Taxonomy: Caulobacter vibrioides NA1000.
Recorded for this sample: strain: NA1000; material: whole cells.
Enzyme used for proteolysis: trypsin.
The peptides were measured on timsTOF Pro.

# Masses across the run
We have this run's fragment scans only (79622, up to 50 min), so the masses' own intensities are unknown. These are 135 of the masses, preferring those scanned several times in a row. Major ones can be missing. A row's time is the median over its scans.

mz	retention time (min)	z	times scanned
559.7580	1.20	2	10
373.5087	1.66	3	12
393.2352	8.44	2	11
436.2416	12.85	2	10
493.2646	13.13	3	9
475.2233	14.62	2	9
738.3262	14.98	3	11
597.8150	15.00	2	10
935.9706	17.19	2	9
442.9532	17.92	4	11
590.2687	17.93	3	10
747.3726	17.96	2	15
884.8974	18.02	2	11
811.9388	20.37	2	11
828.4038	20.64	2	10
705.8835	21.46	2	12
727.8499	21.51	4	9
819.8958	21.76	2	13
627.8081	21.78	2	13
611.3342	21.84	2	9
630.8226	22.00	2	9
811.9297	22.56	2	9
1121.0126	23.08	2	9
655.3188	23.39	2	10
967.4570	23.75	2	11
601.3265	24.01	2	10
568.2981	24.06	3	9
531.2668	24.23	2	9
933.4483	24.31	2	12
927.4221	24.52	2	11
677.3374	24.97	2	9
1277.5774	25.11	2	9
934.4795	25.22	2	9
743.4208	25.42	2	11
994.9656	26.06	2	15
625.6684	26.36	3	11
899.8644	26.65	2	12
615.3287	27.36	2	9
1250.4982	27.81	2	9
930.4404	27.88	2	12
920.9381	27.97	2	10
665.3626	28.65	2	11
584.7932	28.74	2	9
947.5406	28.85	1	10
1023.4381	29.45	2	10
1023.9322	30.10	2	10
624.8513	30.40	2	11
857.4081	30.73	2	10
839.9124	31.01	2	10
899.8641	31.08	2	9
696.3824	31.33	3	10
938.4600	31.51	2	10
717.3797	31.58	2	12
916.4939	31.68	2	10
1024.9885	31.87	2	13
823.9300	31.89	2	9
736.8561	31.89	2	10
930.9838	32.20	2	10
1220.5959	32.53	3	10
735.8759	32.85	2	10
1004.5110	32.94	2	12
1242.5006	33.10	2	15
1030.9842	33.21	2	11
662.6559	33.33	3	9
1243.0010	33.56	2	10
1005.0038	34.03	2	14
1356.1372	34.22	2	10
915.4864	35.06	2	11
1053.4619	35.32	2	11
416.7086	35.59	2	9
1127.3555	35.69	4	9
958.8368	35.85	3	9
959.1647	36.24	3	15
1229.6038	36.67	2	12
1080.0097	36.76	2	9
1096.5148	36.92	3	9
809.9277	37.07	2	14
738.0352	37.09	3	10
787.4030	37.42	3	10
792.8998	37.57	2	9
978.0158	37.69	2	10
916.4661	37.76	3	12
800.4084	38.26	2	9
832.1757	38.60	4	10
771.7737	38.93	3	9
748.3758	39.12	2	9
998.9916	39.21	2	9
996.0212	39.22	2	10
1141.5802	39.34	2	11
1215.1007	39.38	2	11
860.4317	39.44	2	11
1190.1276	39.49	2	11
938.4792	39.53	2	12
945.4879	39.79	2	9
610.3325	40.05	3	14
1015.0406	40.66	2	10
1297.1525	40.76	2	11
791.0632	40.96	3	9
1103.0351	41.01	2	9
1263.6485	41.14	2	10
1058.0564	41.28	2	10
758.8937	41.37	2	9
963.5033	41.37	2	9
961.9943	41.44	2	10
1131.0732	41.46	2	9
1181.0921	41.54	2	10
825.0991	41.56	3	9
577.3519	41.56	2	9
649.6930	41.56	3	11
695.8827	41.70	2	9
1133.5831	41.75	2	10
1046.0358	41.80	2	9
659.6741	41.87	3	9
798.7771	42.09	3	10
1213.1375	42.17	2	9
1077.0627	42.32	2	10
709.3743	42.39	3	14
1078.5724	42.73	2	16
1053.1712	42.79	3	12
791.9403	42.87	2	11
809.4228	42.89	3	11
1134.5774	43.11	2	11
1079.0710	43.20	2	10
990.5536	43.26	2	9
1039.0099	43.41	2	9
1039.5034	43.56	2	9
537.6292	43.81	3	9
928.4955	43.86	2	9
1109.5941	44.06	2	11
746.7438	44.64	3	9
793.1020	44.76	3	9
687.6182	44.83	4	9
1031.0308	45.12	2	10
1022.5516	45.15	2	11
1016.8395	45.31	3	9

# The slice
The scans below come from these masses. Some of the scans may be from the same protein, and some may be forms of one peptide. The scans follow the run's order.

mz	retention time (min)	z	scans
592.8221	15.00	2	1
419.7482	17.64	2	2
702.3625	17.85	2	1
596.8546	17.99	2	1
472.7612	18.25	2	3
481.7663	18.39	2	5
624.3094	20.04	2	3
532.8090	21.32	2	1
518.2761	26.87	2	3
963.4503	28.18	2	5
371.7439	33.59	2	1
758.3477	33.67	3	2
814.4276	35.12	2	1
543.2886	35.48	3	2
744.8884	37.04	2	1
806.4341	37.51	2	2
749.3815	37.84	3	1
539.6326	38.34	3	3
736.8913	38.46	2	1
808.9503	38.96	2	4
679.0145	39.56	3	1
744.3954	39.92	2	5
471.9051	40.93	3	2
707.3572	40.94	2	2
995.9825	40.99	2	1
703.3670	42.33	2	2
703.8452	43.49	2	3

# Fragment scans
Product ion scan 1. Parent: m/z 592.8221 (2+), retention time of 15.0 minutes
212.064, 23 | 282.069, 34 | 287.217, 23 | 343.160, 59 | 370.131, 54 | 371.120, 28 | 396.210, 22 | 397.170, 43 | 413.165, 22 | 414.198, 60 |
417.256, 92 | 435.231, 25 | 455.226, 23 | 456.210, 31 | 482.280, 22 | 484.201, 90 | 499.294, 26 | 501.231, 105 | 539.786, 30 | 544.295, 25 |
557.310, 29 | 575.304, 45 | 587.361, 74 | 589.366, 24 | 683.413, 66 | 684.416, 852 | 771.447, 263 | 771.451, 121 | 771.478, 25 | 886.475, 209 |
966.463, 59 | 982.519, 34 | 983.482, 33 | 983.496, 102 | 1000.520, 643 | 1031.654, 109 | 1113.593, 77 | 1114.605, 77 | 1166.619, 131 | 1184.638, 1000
Assigned peaks: 417.256 y3 +NKR | 587.361 y5 +AV | 684.416 y6 +P | 771.447 y7 +S | 886.475 y8 +D | 1000.520 y9 +N | 1113.593 y10 +L | 557.310 y10++ | 414.198 b4 | 501.231 b5 +S | 499.294 y4-NH3 | 435.231 y8-NH3++ | 982.519 y9-H2O | 983.496 y9-NH3 | 397.170 b4-NH3 | 484.201 b5-NH3 | 1184.638 prec | 343.160 int(LND) | 1114.605 y10 isotope
What it could be:
* ALNDSPAVNKR (confidence 0.99)
Protein: CelR-family transcriptional regulator (CCNA_02367, A0A0H3CA99)

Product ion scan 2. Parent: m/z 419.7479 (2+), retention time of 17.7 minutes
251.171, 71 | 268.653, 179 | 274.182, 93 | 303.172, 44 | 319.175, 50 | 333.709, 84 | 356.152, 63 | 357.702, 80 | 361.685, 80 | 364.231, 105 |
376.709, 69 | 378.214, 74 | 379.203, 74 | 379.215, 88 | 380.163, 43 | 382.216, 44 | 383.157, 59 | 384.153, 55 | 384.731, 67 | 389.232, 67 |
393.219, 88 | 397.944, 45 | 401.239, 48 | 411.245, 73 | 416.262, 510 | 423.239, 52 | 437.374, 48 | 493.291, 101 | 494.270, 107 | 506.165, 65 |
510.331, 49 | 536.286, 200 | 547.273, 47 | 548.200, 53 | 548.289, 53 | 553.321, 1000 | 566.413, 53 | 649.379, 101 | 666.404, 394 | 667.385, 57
Assigned peaks: 303.172 y2 +QR | 416.262 y3 +L | 553.321 y4 +H | 666.404 y5 +L | 333.709 y5++ | 423.239 b4 | 536.286 y4-NH3 | 268.653 y4-NH3++ | 649.379 y5-NH3
What it could be:
* ATLHLQR (confidence 0.95)
Protein: CelR-family transcriptional regulator (CCNA_02367, A0A0H3CA99)

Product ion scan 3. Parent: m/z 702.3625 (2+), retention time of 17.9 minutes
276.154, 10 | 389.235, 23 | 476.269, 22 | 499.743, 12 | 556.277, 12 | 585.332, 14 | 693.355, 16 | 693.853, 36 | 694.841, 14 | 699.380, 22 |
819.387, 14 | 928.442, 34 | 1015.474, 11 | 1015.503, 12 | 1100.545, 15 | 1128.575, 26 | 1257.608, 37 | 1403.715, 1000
Assigned peaks: 276.154 y2 +EK | 389.235 y3 +L | 476.269 y4 +S | 819.387 y7 +NND | 585.332 b5 | 699.380 b6 +N | 928.442 b8 +ND | 1015.474 b9 +S | 1128.575 b10 +L | 1257.608 b11 +E | 556.277 b10-NH3++ | 693.355 prec-H2O++ | 693.853 prec-NH3++
What it could be:
* RVLSENNDSLEK (confidence 0.99)
Protein: DUF72 domain-containing protein (CCNA_03207, A0A0H3CBQ6)

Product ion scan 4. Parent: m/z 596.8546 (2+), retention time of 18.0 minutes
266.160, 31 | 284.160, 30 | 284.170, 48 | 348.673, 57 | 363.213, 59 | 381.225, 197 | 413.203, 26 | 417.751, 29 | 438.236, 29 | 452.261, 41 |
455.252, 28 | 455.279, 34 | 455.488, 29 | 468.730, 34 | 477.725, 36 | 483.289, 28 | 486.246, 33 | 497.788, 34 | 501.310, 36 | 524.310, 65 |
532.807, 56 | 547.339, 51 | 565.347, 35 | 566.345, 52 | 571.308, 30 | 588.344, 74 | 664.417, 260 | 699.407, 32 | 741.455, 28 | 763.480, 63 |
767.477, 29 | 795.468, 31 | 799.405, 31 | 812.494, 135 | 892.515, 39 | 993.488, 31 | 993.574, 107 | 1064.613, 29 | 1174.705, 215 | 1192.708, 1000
Assigned peaks: 284.170 y2 +HK | 381.225 y3 +P | 452.261 y4 +A | 565.347 y5 +L | 664.417 y6 +V | 763.480 y7 +V | 892.515 y8 +E | 993.574 y9 +T | 1064.613 y10 +A | 532.807 y10++ | 741.455 b7 | 812.494 b8 +A | 455.279 b9++ +P | 266.160 y2-H2O | 363.213 y3-H2O | 284.160 b3-NH3 | 413.203 b4-NH3 | 795.468 b8-NH3 | 588.344 prec-NH3++ | 1192.708 prec
What it could be:
* KATEVVLAPHK (confidence 0.99)
Protein: Homogentisate 1,2-dioxygenase (hmgA, B8H072)

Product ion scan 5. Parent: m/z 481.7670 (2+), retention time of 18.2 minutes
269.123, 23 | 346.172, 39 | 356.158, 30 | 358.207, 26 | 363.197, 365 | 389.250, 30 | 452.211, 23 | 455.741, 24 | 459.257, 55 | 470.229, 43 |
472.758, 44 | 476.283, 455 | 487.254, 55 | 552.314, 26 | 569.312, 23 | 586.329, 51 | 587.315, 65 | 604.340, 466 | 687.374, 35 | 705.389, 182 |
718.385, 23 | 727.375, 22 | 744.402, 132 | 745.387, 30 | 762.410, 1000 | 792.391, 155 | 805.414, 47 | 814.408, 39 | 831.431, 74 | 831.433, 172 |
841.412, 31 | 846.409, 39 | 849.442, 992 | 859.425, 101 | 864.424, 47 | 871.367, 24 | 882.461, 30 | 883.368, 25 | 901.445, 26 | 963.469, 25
Assigned peaks: 363.197 y3 +STR | 476.283 y4 +I | 604.340 y5 +Q | 705.389 y6 +T | 762.410 y7 +G | 849.442 y8 +S | 487.254 b5 | 687.374 b7 +IS | 346.172 y3-NH3 | 459.257 y4-NH3 | 586.329 y5-H2O | 587.315 y5-NH3 | 744.402 y7-H2O | 745.387 y7-NH3 | 831.431 y8-H2O | 470.229 b5-NH3 | 472.758 prec-H2O++
What it could be:
* LSGTQISTR (confidence 0.99)
Protein: Phenylalanine--tRNA ligase beta subunit (pheT, Q9A9E5)

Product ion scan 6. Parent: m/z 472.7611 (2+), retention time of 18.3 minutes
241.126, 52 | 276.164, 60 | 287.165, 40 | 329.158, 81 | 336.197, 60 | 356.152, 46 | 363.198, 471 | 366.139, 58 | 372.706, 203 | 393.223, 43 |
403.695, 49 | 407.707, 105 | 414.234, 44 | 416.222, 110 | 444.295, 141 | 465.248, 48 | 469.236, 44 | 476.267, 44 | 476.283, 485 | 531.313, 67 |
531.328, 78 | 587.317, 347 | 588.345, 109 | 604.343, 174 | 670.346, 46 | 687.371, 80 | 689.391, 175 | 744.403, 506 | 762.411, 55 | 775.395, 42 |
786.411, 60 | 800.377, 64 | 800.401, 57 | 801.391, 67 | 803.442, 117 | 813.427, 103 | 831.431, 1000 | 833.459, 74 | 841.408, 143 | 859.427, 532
Against scan 5, this peptide measures about 18.01 Da lighter. The peaks in common include that scan's y3, y4 and y5. Shifted by that mass: that scan's b5 to 469.236, y6 to 687.371, y7 to 744.403, y8 to 831.431.
Assigned peaks: 276.164 y2 +TR | 363.198 y3 +S | 476.283 y4 +I | 604.343 y5 +Q | 687.371 y6 +T[-18.0106] | 744.403 y7 +G | 372.706 y7++ | 831.431 y8 +S | 416.222 y8++ | 469.236 b5 | 587.317 y5-NH3 | 670.346 y6-NH3 | 813.427 y8-H2O | 407.707 y8-NH3++
What it could be:
* LSGT[-18.0106]QISTR (confidence 0.90)
Protein: Phenylalanine--tRNA ligase beta subunit (pheT, Q9A9E5)

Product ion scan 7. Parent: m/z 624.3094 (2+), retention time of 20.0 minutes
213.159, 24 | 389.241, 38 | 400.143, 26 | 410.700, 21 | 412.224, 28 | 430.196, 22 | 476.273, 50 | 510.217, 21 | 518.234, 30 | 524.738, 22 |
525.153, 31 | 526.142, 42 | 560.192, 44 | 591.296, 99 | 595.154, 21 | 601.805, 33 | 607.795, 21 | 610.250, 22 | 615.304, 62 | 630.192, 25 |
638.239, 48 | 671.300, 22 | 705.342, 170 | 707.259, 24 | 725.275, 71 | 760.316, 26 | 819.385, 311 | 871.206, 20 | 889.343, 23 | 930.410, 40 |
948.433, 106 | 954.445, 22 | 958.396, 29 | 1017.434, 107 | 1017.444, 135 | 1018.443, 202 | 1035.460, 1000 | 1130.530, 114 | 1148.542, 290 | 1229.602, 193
Relative to scan 3, the neutral mass is about 156.11 Da lighter. The peaks in common include scan 3's y3, y4 and y7.
Assigned peaks: 389.241 y3 +LEK | 476.273 y4 +S | 591.296 y5 +D | 705.342 y6 +N | 819.385 y7 +N | 948.433 y8 +E | 1035.460 y9 +S | 518.234 y9++ | 1148.542 y10 +L | 213.159 b2 +VL | 930.410 y8-H2O | 1017.444 y9-H2O | 1018.443 y9-NH3 | 1130.530 y10-H2O | 954.445 b9-H2O | 615.304 prec-H2O++ | 430.196 int(NDSL)
What it could be:
* VLSENNDSLEK (confidence 0.99)
Protein: DUF72 domain-containing protein (CCNA_03207, A0A0H3CBQ6)

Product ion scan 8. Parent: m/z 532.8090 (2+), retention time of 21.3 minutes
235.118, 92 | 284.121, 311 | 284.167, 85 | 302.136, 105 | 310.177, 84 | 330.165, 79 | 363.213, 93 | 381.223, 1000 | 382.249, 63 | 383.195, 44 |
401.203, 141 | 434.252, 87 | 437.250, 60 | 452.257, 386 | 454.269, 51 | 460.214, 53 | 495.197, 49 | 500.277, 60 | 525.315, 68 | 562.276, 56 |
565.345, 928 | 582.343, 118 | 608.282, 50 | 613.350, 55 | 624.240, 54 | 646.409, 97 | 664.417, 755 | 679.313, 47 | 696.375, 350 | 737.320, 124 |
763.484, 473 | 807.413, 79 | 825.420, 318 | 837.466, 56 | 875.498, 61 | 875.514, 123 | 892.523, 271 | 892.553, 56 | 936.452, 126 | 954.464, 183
Relative to scan 4, the neutral mass is about 128.09 Da lighter. Shared peaks include scan 4's y2, y3, y4, y5, y6, y7 and y8. Shifted by that mass: scan 4's b7 to 613.350 (b6 here).
Assigned peaks: 284.167 y2 +HK | 381.223 y3 +P | 452.257 y4 +A | 565.345 y5 +L | 664.417 y6 +V | 763.484 y7 +V | 382.249 y7++ | 892.523 y8 +E | 302.136 b3 +ATE | 401.203 b4 +V | 500.277 b5 +V | 613.350 b6 +L | 363.213 y3-H2O | 434.252 y4-H2O | 875.498 y8-NH3 | 284.121 b3-H2O | 383.195 b4-H2O | 235.118 int(PH) | 330.165 int(TEV)
What it could be:
* ATEVVLAPHK (confidence 0.99)
Protein: Homogentisate 1,2-dioxygenase (hmgA, B8H072)

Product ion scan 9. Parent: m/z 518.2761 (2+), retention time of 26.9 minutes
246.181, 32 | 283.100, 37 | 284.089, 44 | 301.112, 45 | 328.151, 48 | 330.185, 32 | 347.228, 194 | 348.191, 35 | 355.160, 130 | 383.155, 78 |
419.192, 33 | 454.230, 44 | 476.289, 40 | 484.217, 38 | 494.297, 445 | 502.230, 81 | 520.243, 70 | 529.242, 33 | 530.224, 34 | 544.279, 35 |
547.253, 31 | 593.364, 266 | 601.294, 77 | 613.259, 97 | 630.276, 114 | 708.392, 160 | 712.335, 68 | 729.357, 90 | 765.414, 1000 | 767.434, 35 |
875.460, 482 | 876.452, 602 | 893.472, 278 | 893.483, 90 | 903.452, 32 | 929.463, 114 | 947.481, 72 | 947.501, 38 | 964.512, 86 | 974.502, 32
Assigned peaks: 246.181 y2 +VK | 347.228 y3 +T | 494.297 y4 +F | 593.364 y5 +V | 708.392 y6 +D | 765.414 y7 +G | 893.472 y8 +Q | 964.512 y9 +A | 476.289 y4-H2O | 875.460 y8-H2O | 876.452 y8-NH3 | 947.481 y9-NH3 | 301.112 int(QGD) | 348.191 int(VFT) | 419.192 int(GDVF)
What it could be:
* AAQGDVFTVK (confidence 0.99)
Protein: Phenylalanine--tRNA ligase beta subunit (pheT, Q9A9E5)

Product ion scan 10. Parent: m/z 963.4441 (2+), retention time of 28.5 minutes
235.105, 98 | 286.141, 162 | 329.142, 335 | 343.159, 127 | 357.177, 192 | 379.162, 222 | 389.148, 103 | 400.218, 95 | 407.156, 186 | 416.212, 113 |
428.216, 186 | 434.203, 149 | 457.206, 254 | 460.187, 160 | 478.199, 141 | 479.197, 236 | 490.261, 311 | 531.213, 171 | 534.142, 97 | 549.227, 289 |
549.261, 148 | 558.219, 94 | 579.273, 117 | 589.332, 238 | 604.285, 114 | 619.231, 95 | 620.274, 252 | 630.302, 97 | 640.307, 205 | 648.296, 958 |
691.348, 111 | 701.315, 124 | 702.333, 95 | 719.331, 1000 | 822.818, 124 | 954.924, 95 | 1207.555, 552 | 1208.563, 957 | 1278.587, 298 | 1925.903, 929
Assigned peaks: -
What it could be: none found

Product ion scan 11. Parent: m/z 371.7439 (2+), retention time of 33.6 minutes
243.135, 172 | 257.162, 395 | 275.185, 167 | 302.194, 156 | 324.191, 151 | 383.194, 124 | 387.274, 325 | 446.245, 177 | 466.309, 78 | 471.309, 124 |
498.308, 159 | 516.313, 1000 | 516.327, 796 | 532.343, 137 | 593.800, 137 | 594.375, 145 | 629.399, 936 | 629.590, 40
Assigned peaks: -
What it could be: none found

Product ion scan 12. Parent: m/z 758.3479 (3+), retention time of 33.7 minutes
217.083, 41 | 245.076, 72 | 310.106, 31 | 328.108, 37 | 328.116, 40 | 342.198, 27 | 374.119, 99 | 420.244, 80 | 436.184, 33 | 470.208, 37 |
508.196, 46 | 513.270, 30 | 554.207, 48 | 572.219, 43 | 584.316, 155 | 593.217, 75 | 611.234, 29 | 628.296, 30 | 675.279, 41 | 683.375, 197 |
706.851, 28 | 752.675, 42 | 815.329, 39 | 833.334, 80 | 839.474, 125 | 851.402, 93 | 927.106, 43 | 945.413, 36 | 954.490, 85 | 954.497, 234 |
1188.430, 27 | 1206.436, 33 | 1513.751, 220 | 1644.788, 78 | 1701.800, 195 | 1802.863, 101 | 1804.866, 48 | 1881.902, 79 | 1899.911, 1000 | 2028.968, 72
Assigned peaks: 513.270 y4 | 584.316 y5 +A | 683.375 y6 +V | 342.198 y6++ | 839.474 y8 +GV | 420.244 y8++ | 954.497 y9 +D | 706.851 y13++ | 1513.751 y14 +T | 1644.788 y15 +M | 1701.800 y16 +G | 851.402 y16++ | 1802.863 y17 +T | 1899.911 y18 +P | 2028.968 y19 +E | 245.076 b2 +ED | 374.119 b3 +E | 572.219 b5 +PT | 1206.436 b11 | 1881.902 y18-H2O | 554.207 b5-H2O | 611.234 b6-H2O | 1188.430 b11-H2O | 217.083 a2 | 752.675 prec-NH3+++
What it could be:
* EDEPTGMTSEELDGVVAQTHK (confidence 0.99)
Protein: DUF72 domain-containing protein (CCNA_03207, A0A0H3CBQ6)

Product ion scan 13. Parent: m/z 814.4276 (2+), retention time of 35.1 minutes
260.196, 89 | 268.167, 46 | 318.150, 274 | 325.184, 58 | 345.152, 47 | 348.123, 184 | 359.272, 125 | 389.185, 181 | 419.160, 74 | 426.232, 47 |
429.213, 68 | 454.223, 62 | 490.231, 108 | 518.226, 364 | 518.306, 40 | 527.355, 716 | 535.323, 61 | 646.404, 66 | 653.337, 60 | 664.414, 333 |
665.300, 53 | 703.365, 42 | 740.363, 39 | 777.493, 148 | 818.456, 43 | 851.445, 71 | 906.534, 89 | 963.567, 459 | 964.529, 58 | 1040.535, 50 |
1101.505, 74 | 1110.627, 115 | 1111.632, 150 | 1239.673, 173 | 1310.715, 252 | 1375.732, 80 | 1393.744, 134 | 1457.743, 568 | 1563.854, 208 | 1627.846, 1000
Assigned peaks: 260.196 y2 +LK | 359.272 y3 +V | 527.355 y5 +PA | 664.414 y6 +H | 777.493 y7 +I | 906.534 y8 +E | 963.567 y9 +G | 1110.627 y10 +F | 1239.673 y11 +E | 1310.715 y12 +A | 1457.743 y13 +M[+15.9949] | 318.150 b3 +AVM[+15.9949] | 389.185 b4 +A | 518.226 b5 +E | 665.300 b6 +F | 1101.505 b10 | 1393.744 y13-CH4SO | 325.184 b4-CH4SO | 490.231 a5 | 1627.846 prec | 268.167 int(PAV) | 348.123 int(M[+15.9949]AE) | 1111.632 y10 isotope
What it could be:
* AVM[+15.9949]AEFGEIHPAVLK (confidence 0.99)
Protein: Phenylalanine--tRNA ligase beta subunit (pheT, Q9A9E5)

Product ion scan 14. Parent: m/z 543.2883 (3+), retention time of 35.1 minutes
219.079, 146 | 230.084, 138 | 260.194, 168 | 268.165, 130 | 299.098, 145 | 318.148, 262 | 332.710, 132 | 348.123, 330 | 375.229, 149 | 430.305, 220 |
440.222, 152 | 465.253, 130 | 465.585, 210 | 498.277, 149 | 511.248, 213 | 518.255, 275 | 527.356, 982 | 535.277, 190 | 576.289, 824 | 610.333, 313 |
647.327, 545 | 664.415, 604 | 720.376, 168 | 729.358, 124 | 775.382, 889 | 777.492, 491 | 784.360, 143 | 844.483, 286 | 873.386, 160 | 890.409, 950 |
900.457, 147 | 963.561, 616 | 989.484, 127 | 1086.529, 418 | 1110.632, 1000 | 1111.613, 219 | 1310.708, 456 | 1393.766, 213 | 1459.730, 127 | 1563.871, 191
Same neutral mass as scan 13, at another charge and at about the same time. Recurring here: scan 13's b3, y2, y5, y6, y7, y9, y10 and y12.
Assigned peaks: 260.194 y2 +LK | 430.305 y4 +AV | 527.356 y5 +P | 664.415 y6 +H | 332.710 y6++ | 777.492 y7 +I | 963.561 y9 +GE | 1110.632 y10 +F | 1310.708 y12 +AE | 318.148 b3 +AVM[+15.9949] | 720.376 y13-H2O++ | 268.165 int(PAV) | 348.123 int(M[+15.9949]AE)
What it could be:
* AVM[+15.9949]AEFGEIHPAVLK (confidence 0.99)
Protein: Phenylalanine--tRNA ligase beta subunit (pheT, Q9A9E5)

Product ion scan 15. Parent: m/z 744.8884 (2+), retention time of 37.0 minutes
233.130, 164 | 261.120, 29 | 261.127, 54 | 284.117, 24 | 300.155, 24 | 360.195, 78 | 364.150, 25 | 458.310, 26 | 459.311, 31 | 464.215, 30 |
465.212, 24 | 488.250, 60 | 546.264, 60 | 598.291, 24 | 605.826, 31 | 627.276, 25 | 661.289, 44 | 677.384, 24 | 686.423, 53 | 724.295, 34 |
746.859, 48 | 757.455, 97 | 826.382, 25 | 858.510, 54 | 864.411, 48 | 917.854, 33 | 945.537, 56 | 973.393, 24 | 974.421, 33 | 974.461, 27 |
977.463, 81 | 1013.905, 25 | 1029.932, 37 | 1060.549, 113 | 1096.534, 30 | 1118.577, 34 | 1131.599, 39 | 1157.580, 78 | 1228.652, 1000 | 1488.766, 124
Assigned peaks: 458.310 y4 | 686.423 y6 +LD | 757.455 y7 +A | 858.510 y8 +T | 945.537 y9 +S | 1060.549 y10 +D | 1131.599 y11 +A | 1228.652 y12 +P | 261.127 b2 +M[+15.9949]I | 605.826 y12-H2O++ | 233.130 a2 | 1488.766 prec | 300.155 int(ALD)
What it could be:
* M[+15.9949]IPADSTALDLAVR (confidence 0.99)
Protein: Uncharacterized protein (CCNA_03357, A0A0H3CD23)

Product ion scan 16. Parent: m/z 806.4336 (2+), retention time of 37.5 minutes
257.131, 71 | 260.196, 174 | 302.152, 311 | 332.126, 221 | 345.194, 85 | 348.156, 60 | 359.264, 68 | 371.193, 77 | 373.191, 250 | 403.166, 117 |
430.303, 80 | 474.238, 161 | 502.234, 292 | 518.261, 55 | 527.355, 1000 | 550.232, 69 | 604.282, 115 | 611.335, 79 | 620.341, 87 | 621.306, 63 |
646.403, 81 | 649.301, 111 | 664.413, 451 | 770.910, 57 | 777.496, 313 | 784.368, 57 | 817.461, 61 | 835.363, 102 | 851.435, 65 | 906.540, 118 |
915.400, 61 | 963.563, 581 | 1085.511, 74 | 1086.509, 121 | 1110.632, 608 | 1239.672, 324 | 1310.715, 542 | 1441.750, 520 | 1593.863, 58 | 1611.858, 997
Compared with scan 13, the neutral mass is about 15.99 Da lighter. Recurring here: that scan's y5, y6, y7, y8, y9, y10, y11 and y12. Shifted by that mass: scan 13's b4 to 373.191, b5 to 502.234, b6 to 649.301, b10 to 1085.511, y13 to 1441.750.
Assigned peaks: 260.196 y2 +LK | 359.264 y3 +V | 430.303 y4 +A | 527.355 y5 +P | 664.413 y6 +H | 777.496 y7 +I | 906.540 y8 +E | 963.563 y9 +G | 1110.632 y10 +F | 1239.672 y11 +E | 620.341 y11++ | 1310.715 y12 +A | 1441.750 y13 +M | 770.910 y14++ +V | 302.152 b3 +AVM | 373.191 b4 +A | 502.234 b5 +E | 649.301 b6 +F | 835.363 b8 +GE | 1085.511 b10 +IH | 611.335 y11-H2O++ | 345.194 a4 | 474.238 a5 | 621.306 a6 | 1611.858 prec | 332.126 int(MAE) | 348.156 int(AEF)
What it could be:
* AVMAEFGEIHPAVLK (confidence 0.99)
Protein: Phenylalanine--tRNA ligase beta subunit (pheT, Q9A9E5)

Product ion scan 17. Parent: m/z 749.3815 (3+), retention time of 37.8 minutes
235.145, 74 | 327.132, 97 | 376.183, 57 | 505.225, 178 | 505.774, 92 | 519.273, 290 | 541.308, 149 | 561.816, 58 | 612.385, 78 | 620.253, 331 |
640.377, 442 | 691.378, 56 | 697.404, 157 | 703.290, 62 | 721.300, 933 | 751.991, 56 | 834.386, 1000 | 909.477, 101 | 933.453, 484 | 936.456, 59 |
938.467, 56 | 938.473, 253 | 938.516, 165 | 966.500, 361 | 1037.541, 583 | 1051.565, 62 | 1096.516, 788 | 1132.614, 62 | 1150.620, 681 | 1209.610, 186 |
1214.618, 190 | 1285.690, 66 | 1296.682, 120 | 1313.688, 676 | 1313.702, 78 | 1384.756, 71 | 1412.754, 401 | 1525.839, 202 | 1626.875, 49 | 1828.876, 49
Assigned peaks: 376.183 y4 | 505.225 y5 +E | 620.253 y6 +D | 721.300 y7 +T | 834.386 y8 +L | 933.453 y9 +V | 1096.516 y10 +Y | 1209.610 y11 +I | 938.473 y19++ | 541.308 b5 | 640.377 b6 +V | 697.404 b7 +G | 909.477 b9 +PD | 966.500 b10 +G | 1037.541 b11 +A | 519.273 b11++ | 1150.620 b12 +I | 1313.688 b13 +Y | 1412.754 b14 +V | 1525.839 b15 +L | 1626.875 b16 +T | 703.290 y7-H2O | 1132.614 b12-H2O | 612.385 a6 | 1285.690 a13 | 1384.756 a14 | 327.132 int(GPDG)
What it could be:
* VRDVAVGPDGAIYVLTDEGDGK (confidence 0.99)
Protein: Glucose / sorbosone dehydrogenase (CCNA_01575, A0A0H3C7S1)

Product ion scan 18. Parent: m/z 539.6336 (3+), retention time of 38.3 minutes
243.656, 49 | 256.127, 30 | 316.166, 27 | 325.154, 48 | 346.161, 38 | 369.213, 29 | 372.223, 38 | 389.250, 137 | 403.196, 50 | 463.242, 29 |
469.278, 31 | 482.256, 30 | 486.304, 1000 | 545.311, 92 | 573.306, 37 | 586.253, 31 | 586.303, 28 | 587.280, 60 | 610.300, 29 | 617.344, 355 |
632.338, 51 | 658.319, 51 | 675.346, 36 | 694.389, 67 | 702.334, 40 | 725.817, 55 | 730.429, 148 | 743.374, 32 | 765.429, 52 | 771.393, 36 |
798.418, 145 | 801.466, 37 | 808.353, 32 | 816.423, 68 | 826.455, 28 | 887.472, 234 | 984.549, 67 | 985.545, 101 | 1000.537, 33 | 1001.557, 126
Assigned peaks: 389.250 y3 +LTR | 486.304 y4 +P | 243.656 y4++ | 617.344 y5 +M | 730.429 y6 +L | 801.466 y7 +A | 985.545 y9 +PS | 545.311 b5 | 632.338 b6 +S | 816.423 b8 +PS | 887.472 b9 +A | 1000.537 b10 +L | 372.223 y3-NH3 | 469.278 y4-NH3 | 798.418 b8-H2O | 316.166 int(PAF) | 369.213 int(PSAL) | 403.196 int(PAFS) | 587.280 int(PAFSPS)
What it could be:
* TKPAFSPSALMPLTR (confidence 0.99)
Protein: Phenylalanine--tRNA ligase beta subunit (pheT, Q9A9E5)

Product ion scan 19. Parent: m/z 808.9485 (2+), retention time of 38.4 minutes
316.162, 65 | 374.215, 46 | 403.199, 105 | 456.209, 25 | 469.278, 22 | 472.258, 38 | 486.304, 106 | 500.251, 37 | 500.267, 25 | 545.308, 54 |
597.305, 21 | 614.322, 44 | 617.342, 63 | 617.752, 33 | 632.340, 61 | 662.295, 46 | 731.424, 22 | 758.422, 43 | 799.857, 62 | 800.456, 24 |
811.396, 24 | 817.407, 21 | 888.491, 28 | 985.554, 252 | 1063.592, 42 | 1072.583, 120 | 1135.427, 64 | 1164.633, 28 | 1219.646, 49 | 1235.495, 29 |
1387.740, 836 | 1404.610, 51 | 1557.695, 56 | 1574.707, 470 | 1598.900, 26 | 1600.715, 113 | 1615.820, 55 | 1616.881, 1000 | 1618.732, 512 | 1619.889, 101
Same neutral mass as scan 18, in a different charge state and at about the same time. Recurring here: scan 18's b5, b6, y4, y5 and y9.
Assigned peaks: 486.304 y4 | 617.342 y5 +M | 888.491 y8 +SAL | 985.554 y9 +P | 1072.583 y10 +S | 1219.646 y11 +F | 1387.740 y13 +PA | 758.422 y14++ +K | 545.308 b5 | 632.340 b6 +S | 469.278 y4-NH3 | 1616.881 prec | 403.199 int(PAFS) | 500.251 int(PAFSP) | 597.305 int(PSALMP)
What it could be:
* TKPAFSPSALMPLTR (confidence 0.99)
Protein: Phenylalanine--tRNA ligase beta subunit (pheT, Q9A9E5)

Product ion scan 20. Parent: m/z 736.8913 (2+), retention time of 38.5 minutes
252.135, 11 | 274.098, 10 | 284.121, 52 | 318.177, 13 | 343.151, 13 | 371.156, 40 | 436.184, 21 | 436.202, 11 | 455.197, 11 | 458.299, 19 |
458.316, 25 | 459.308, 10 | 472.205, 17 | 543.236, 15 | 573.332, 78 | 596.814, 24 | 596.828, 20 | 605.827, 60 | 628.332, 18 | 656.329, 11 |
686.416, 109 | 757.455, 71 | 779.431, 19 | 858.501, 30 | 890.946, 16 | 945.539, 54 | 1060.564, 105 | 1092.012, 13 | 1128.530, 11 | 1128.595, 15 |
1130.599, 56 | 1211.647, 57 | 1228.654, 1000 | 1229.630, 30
Against scan 15, this peptide measures about 15.99 Da lighter. Recurring here: that scan's y4, y6, y7, y8, y9, y10 and y12.
Assigned peaks: 458.316 y4 | 573.332 y5 +D | 686.416 y6 +L | 757.455 y7 +A | 858.501 y8 +T | 945.539 y9 +S | 1060.564 y10 +D | 1228.654 y12 +PA | 1211.647 y12-NH3 | 605.827 y12-H2O++ | 371.156 int(PADS) | 472.205 int(PADST)
What it could be:
* MIPADSTALDLAVR (confidence 0.99)
Protein: Uncharacterized protein (CCNA_03357, A0A0H3CD23)

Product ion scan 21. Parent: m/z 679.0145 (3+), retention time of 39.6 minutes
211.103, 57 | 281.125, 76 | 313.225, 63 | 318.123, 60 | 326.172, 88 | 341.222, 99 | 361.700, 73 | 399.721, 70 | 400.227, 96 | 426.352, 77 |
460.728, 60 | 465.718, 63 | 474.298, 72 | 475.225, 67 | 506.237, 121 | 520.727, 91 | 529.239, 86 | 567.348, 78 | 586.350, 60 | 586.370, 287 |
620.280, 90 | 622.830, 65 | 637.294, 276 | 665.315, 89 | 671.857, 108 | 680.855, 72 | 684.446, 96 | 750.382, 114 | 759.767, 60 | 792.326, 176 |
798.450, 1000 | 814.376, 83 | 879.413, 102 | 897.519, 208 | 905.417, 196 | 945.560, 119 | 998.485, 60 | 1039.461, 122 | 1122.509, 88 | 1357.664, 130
Assigned peaks: 586.370 y6 | 798.450 y8 +PD | 399.721 y8++ | 897.519 y9 +V | 637.294 b5 | 750.382 b6 +I | 879.413 b7 +E | 1039.461 b8 +C[+57.0215] | 326.172 int(PDL) | 341.222 int(LAGV)
What it could be:
* QHIEEIEC[+57.0215]VVPDLAGVAR (confidence 0.90)
Protein: Glutamine synthetase (glnA2, A0A0H3CCS6)

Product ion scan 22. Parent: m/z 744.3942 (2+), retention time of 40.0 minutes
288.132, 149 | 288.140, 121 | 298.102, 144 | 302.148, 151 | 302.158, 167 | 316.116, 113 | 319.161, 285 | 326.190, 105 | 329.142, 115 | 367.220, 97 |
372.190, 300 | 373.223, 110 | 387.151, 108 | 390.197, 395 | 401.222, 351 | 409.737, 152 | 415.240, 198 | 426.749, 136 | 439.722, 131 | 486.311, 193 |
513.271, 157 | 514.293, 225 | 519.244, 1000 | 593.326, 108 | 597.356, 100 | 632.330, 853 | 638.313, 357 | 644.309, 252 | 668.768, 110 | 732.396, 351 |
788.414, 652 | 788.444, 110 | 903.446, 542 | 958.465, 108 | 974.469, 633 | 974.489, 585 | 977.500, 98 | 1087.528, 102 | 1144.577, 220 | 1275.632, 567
Assigned peaks: 319.161 y3 +DGK | 390.197 y4 +A | 519.244 y5 +E | 632.330 y6 +L | 788.414 y8 +GV | 903.446 y9 +D | 974.489 y10 +A | 1144.577 y12 +GI | 1275.632 y13 +M | 638.313 y13++ | 401.222 b4 | 372.190 y4-H2O | 326.190 b3-H2O | 288.140 int(VMG) | 298.102 int(EAD-H2O) | 316.116 int(EAD)
What it could be:
* LVMGIADGVLEADGK (confidence 0.99)
Protein: 3-hydroxydecanoyl-[acyl-carrier-protein] dehydratase (fabA, B8GVZ8)

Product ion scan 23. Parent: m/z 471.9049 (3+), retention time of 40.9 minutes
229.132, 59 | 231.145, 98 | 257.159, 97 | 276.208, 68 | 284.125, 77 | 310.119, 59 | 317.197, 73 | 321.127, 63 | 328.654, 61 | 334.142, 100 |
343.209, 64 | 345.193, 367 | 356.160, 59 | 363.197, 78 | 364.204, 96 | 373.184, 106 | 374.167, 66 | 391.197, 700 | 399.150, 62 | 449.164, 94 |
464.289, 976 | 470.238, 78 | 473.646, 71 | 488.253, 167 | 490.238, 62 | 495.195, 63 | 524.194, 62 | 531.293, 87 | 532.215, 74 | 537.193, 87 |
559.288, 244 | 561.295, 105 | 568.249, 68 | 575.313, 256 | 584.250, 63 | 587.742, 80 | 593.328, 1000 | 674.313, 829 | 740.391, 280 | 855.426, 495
Assigned peaks: 464.289 y4 | 593.328 y5 +E | 740.391 y6 +F | 855.426 y7 +D | 391.197 b3 +KFD | 488.253 b4 +P | 559.288 b5 +A | 674.313 b6 +D | 575.313 y5-H2O | 373.184 b3-H2O | 374.167 b3-NH3 | 470.238 b4-H2O | 328.654 b6-H2O++ | 363.197 a3 | 531.293 a5 | 284.125 int(DPA) | 334.142 int(ADF) | 399.150 int(DPAD) | 449.164 int(DFEG)
What it could be:
* KFDPADFEGFLK (confidence 0.99)
Protein: DUF72 domain-containing protein (CCNA_03207, A0A0H3CBQ6)

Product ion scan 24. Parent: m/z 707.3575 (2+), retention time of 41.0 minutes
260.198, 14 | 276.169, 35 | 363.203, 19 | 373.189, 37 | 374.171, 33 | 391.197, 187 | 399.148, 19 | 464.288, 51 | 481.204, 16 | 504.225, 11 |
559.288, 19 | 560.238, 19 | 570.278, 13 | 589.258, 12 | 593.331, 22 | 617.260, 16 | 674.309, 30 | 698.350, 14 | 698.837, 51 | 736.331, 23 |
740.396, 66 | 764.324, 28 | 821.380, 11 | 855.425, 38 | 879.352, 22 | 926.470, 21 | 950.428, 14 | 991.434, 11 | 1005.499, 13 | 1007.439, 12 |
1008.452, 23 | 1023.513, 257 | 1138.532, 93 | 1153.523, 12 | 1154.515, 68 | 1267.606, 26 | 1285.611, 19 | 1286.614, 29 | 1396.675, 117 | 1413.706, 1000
Same neutral mass as scan 23, in a different charge state and at about the same time. The peaks in common include that scan's b3, b5, b6, y4, y5, y6 and y7.
Assigned peaks: 260.198 y2 +LK | 464.288 y4 +GF | 593.331 y5 +E | 740.396 y6 +F | 855.425 y7 +D | 926.470 y8 +A | 1023.513 y9 +P | 1138.532 y10 +D | 1285.611 y11 +F | 276.169 b2 +KF | 391.197 b3 +D | 559.288 b5 +PA | 674.309 b6 +D | 821.380 b7 +F | 950.428 b8 +E | 1007.439 b9 +G | 504.225 b9++ | 1154.515 b10 +F | 1267.606 b11 +L | 1005.499 y9-H2O | 373.189 b3-H2O | 374.171 b3-NH3 | 363.203 a3 | 698.350 prec-H2O++ | 698.837 prec-NH3++ | 1413.706 prec | 399.148 int(DPAD) | 560.238 int(PADFE) | 617.260 int(PADFEG) | 1286.614 y11 isotope
What it could be:
* KFDPADFEGFLK (confidence 0.99)
Protein: DUF72 domain-containing protein (CCNA_03207, A0A0H3CBQ6)

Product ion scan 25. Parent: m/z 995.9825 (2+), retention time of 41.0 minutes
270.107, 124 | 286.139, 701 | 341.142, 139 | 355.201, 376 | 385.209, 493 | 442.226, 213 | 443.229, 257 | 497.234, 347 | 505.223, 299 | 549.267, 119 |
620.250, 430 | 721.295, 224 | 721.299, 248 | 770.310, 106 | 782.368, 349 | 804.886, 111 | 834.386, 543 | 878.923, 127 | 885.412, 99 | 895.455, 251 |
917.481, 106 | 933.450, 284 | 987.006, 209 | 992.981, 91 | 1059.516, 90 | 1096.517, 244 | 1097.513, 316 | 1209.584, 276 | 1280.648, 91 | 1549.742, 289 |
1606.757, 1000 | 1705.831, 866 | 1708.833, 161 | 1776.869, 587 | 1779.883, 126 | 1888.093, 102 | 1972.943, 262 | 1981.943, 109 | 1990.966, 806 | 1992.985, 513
Relative to scan 17, this peptide measures about 255.17 Da lighter. The peaks in common include scan 17's y5, y6, y7, y8, y9, y10 and y11. Shifted by that mass: that scan's b5 to 286.139 (b3 here), b6 to 385.209 (b4 here), b7 to 442.226 (b5 here), b11 to 782.368 (b9 here), b12 to 895.455 (b10 here).
Assigned peaks: 505.223 y5 | 620.250 y6 +D | 721.299 y7 +T | 834.386 y8 +L | 933.450 y9 +V | 1096.517 y10 +Y | 1209.584 y11 +I | 1280.648 y12 +A | 1549.742 y15 +PDG | 1606.757 y16 +G | 1705.831 y17 +V | 1776.869 y18 +A | 286.139 b3 +DVA | 385.209 b4 +V | 442.226 b5 +G | 782.368 b9 | 895.455 b10 +I | 1990.966 prec | 270.107 int(GPD) | 1097.513 y10 isotope
What it could be:
* DVAVGPDGAIYVLTDEGDGK (confidence 0.99)
Protein: Glucose / sorbosone dehydrogenase (CCNA_01575, A0A0H3C7S1)

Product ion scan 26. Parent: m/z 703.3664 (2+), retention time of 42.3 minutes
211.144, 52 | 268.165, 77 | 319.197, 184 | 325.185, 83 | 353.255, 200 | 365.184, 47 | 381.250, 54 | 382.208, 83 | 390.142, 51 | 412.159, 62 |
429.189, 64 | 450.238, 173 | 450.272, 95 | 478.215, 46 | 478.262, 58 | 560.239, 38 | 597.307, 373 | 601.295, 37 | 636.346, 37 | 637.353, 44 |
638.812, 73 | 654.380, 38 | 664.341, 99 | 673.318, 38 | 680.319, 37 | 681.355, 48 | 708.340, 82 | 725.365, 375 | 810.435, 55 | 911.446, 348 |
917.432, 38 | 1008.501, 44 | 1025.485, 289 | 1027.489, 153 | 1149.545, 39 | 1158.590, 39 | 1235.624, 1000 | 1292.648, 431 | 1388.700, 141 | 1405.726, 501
Assigned peaks: 319.197 y3 +ATK | 450.238 y4 +M | 597.307 y5 +F | 725.365 y6 +Q | 911.446 y7 +W | 1025.485 y8 +N | 1235.624 y10 +PI | 1292.648 y11 +G | 268.165 b3 +LGP | 381.250 b4 +I | 708.340 y6-NH3 | 478.262 b5-NH3 | 664.341 b6-NH3 | 353.255 a4 | 1405.726 prec | 211.144 int(PI) | 325.185 int(PIN) | 382.208 int(GPIN) | 429.189 int(NWQ) | 478.215 int(QFMA)
What it could be:
* LGPINWQFMATK (confidence 0.99)
Protein: DUF72 domain-containing protein (CCNA_03207, A0A0H3CBQ6)

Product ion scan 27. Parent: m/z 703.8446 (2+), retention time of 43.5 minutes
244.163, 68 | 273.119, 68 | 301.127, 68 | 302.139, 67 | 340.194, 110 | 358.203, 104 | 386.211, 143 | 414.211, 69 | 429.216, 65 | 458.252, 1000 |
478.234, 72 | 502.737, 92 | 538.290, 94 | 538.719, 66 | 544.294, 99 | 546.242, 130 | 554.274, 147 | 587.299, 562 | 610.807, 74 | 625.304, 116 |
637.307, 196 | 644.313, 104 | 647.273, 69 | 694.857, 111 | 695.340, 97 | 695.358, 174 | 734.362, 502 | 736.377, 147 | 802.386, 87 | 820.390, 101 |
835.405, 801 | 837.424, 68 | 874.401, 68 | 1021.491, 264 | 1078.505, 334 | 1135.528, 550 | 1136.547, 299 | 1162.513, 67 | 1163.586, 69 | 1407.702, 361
Assigned peaks: 458.252 y3 +PWR | 587.299 y4 +E | 734.362 y5 +F | 835.405 y6 +T | 1021.491 y7 +W | 1078.505 y8 +G | 1135.528 y9 +G | 820.390 b8 | 502.737 y7-NH3++ | 644.313 y11-H2O++ | 554.274 b6-H2O | 802.386 b8-H2O | 244.163 a3 | 695.340 prec-NH3++ | 301.127 int(GGW) | 414.211 int(IGGW)
What it could be:
* TGIGGWTFEPWR (confidence 0.99)
Protein: DUF72 domain-containing protein (CCNA_03207, A0A0H3CBQ6)

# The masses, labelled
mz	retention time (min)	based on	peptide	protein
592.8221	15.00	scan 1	ALNDSPAVNKR	CelR-family transcriptional regulator (A0A0H3CA99)
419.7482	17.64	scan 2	ATLHLQR	CelR-family transcriptional regulator (A0A0H3CA99)
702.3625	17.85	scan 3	RVLSENNDSLEK	DUF72 domain-containing protein (A0A0H3CBQ6)
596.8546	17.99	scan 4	KATEVVLAPHK	hmgA
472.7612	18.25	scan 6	LSGT[-18.0106]QISTR	pheT
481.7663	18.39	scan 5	LSGTQISTR	pheT
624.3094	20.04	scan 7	VLSENNDSLEK	DUF72 domain-containing protein (A0A0H3CBQ6)
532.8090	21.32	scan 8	ATEVVLAPHK	hmgA
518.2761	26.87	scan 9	AAQGDVFTVK	pheT
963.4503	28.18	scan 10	unlabelled	-
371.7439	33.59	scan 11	unlabelled	-
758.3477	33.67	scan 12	EDEPTGMTSEELDGVVAQTHK	DUF72 domain-containing protein (A0A0H3CBQ6)
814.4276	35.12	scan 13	AVM[+15.9949]AEFGEIHPAVLK	pheT
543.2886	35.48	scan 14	AVM[+15.9949]AEFGEIHPAVLK	pheT
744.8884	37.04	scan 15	M[+15.9949]IPADSTALDLAVR	Uncharacterized protein (A0A0H3CD23)
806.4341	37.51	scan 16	AVMAEFGEIHPAVLK	pheT
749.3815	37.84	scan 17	VRDVAVGPDGAIYVLTDEGDGK	Glucose / sorbosone dehydrogenase (A0A0H3C7S1)
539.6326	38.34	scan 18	TKPAFSPSALMPLTR	pheT
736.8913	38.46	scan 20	MIPADSTALDLAVR	Uncharacterized protein (A0A0H3CD23)
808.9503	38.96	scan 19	TKPAFSPSALMPLTR	pheT
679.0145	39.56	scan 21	QHIEEIEC[+57.0215]VVPDLAGVAR	glnA2
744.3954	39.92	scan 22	LVMGIADGVLEADGK	fabA
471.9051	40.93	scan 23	KFDPADFEGFLK	DUF72 domain-containing protein (A0A0H3CBQ6)
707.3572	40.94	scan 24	KFDPADFEGFLK	DUF72 domain-containing protein (A0A0H3CBQ6)
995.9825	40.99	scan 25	DVAVGPDGAIYVLTDEGDGK	Glucose / sorbosone dehydrogenase (A0A0H3C7S1)
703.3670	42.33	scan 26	LGPINWQFMATK	DUF72 domain-containing protein (A0A0H3CBQ6)
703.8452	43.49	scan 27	TGIGGWTFEPWR	DUF72 domain-containing protein (A0A0H3CBQ6)

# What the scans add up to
- Scans 1 and 2: 2 peptides of CelR-family transcriptional regulator (CCNA_02367, A0A0H3CA99). These scans cover residues 51-61 and 202-208 of its 362 residues.
- Scans 3, 7, 12, 23, 24, 26 and 27: 6 peptides of DUF72 domain-containing protein (CCNA_03207, A0A0H3CBQ6). These scans cover residues 32-43, 107-118, 131-154 and 223-243 of its 275 residues.
- Scans 4 and 8: 2 peptides of Homogentisate 1,2-dioxygenase (hmgA, B8H072). These scans cover residues 371-381 of its 425 residues.
- Scans 5, 6, 9, 13, 14, 16, 18 and 19: 4 peptides of Phenylalanine--tRNA ligase beta subunit (pheT, Q9A9E5). These scans cover residues 269-277, 606-615, 657-671 and 699-713 of its 799 residues.
- Scans 17 and 25: 2 peptides of Glucose / sorbosone dehydrogenase (CCNA_01575, A0A0H3C7S1). These scans cover residues 379-400 of its 408 residues.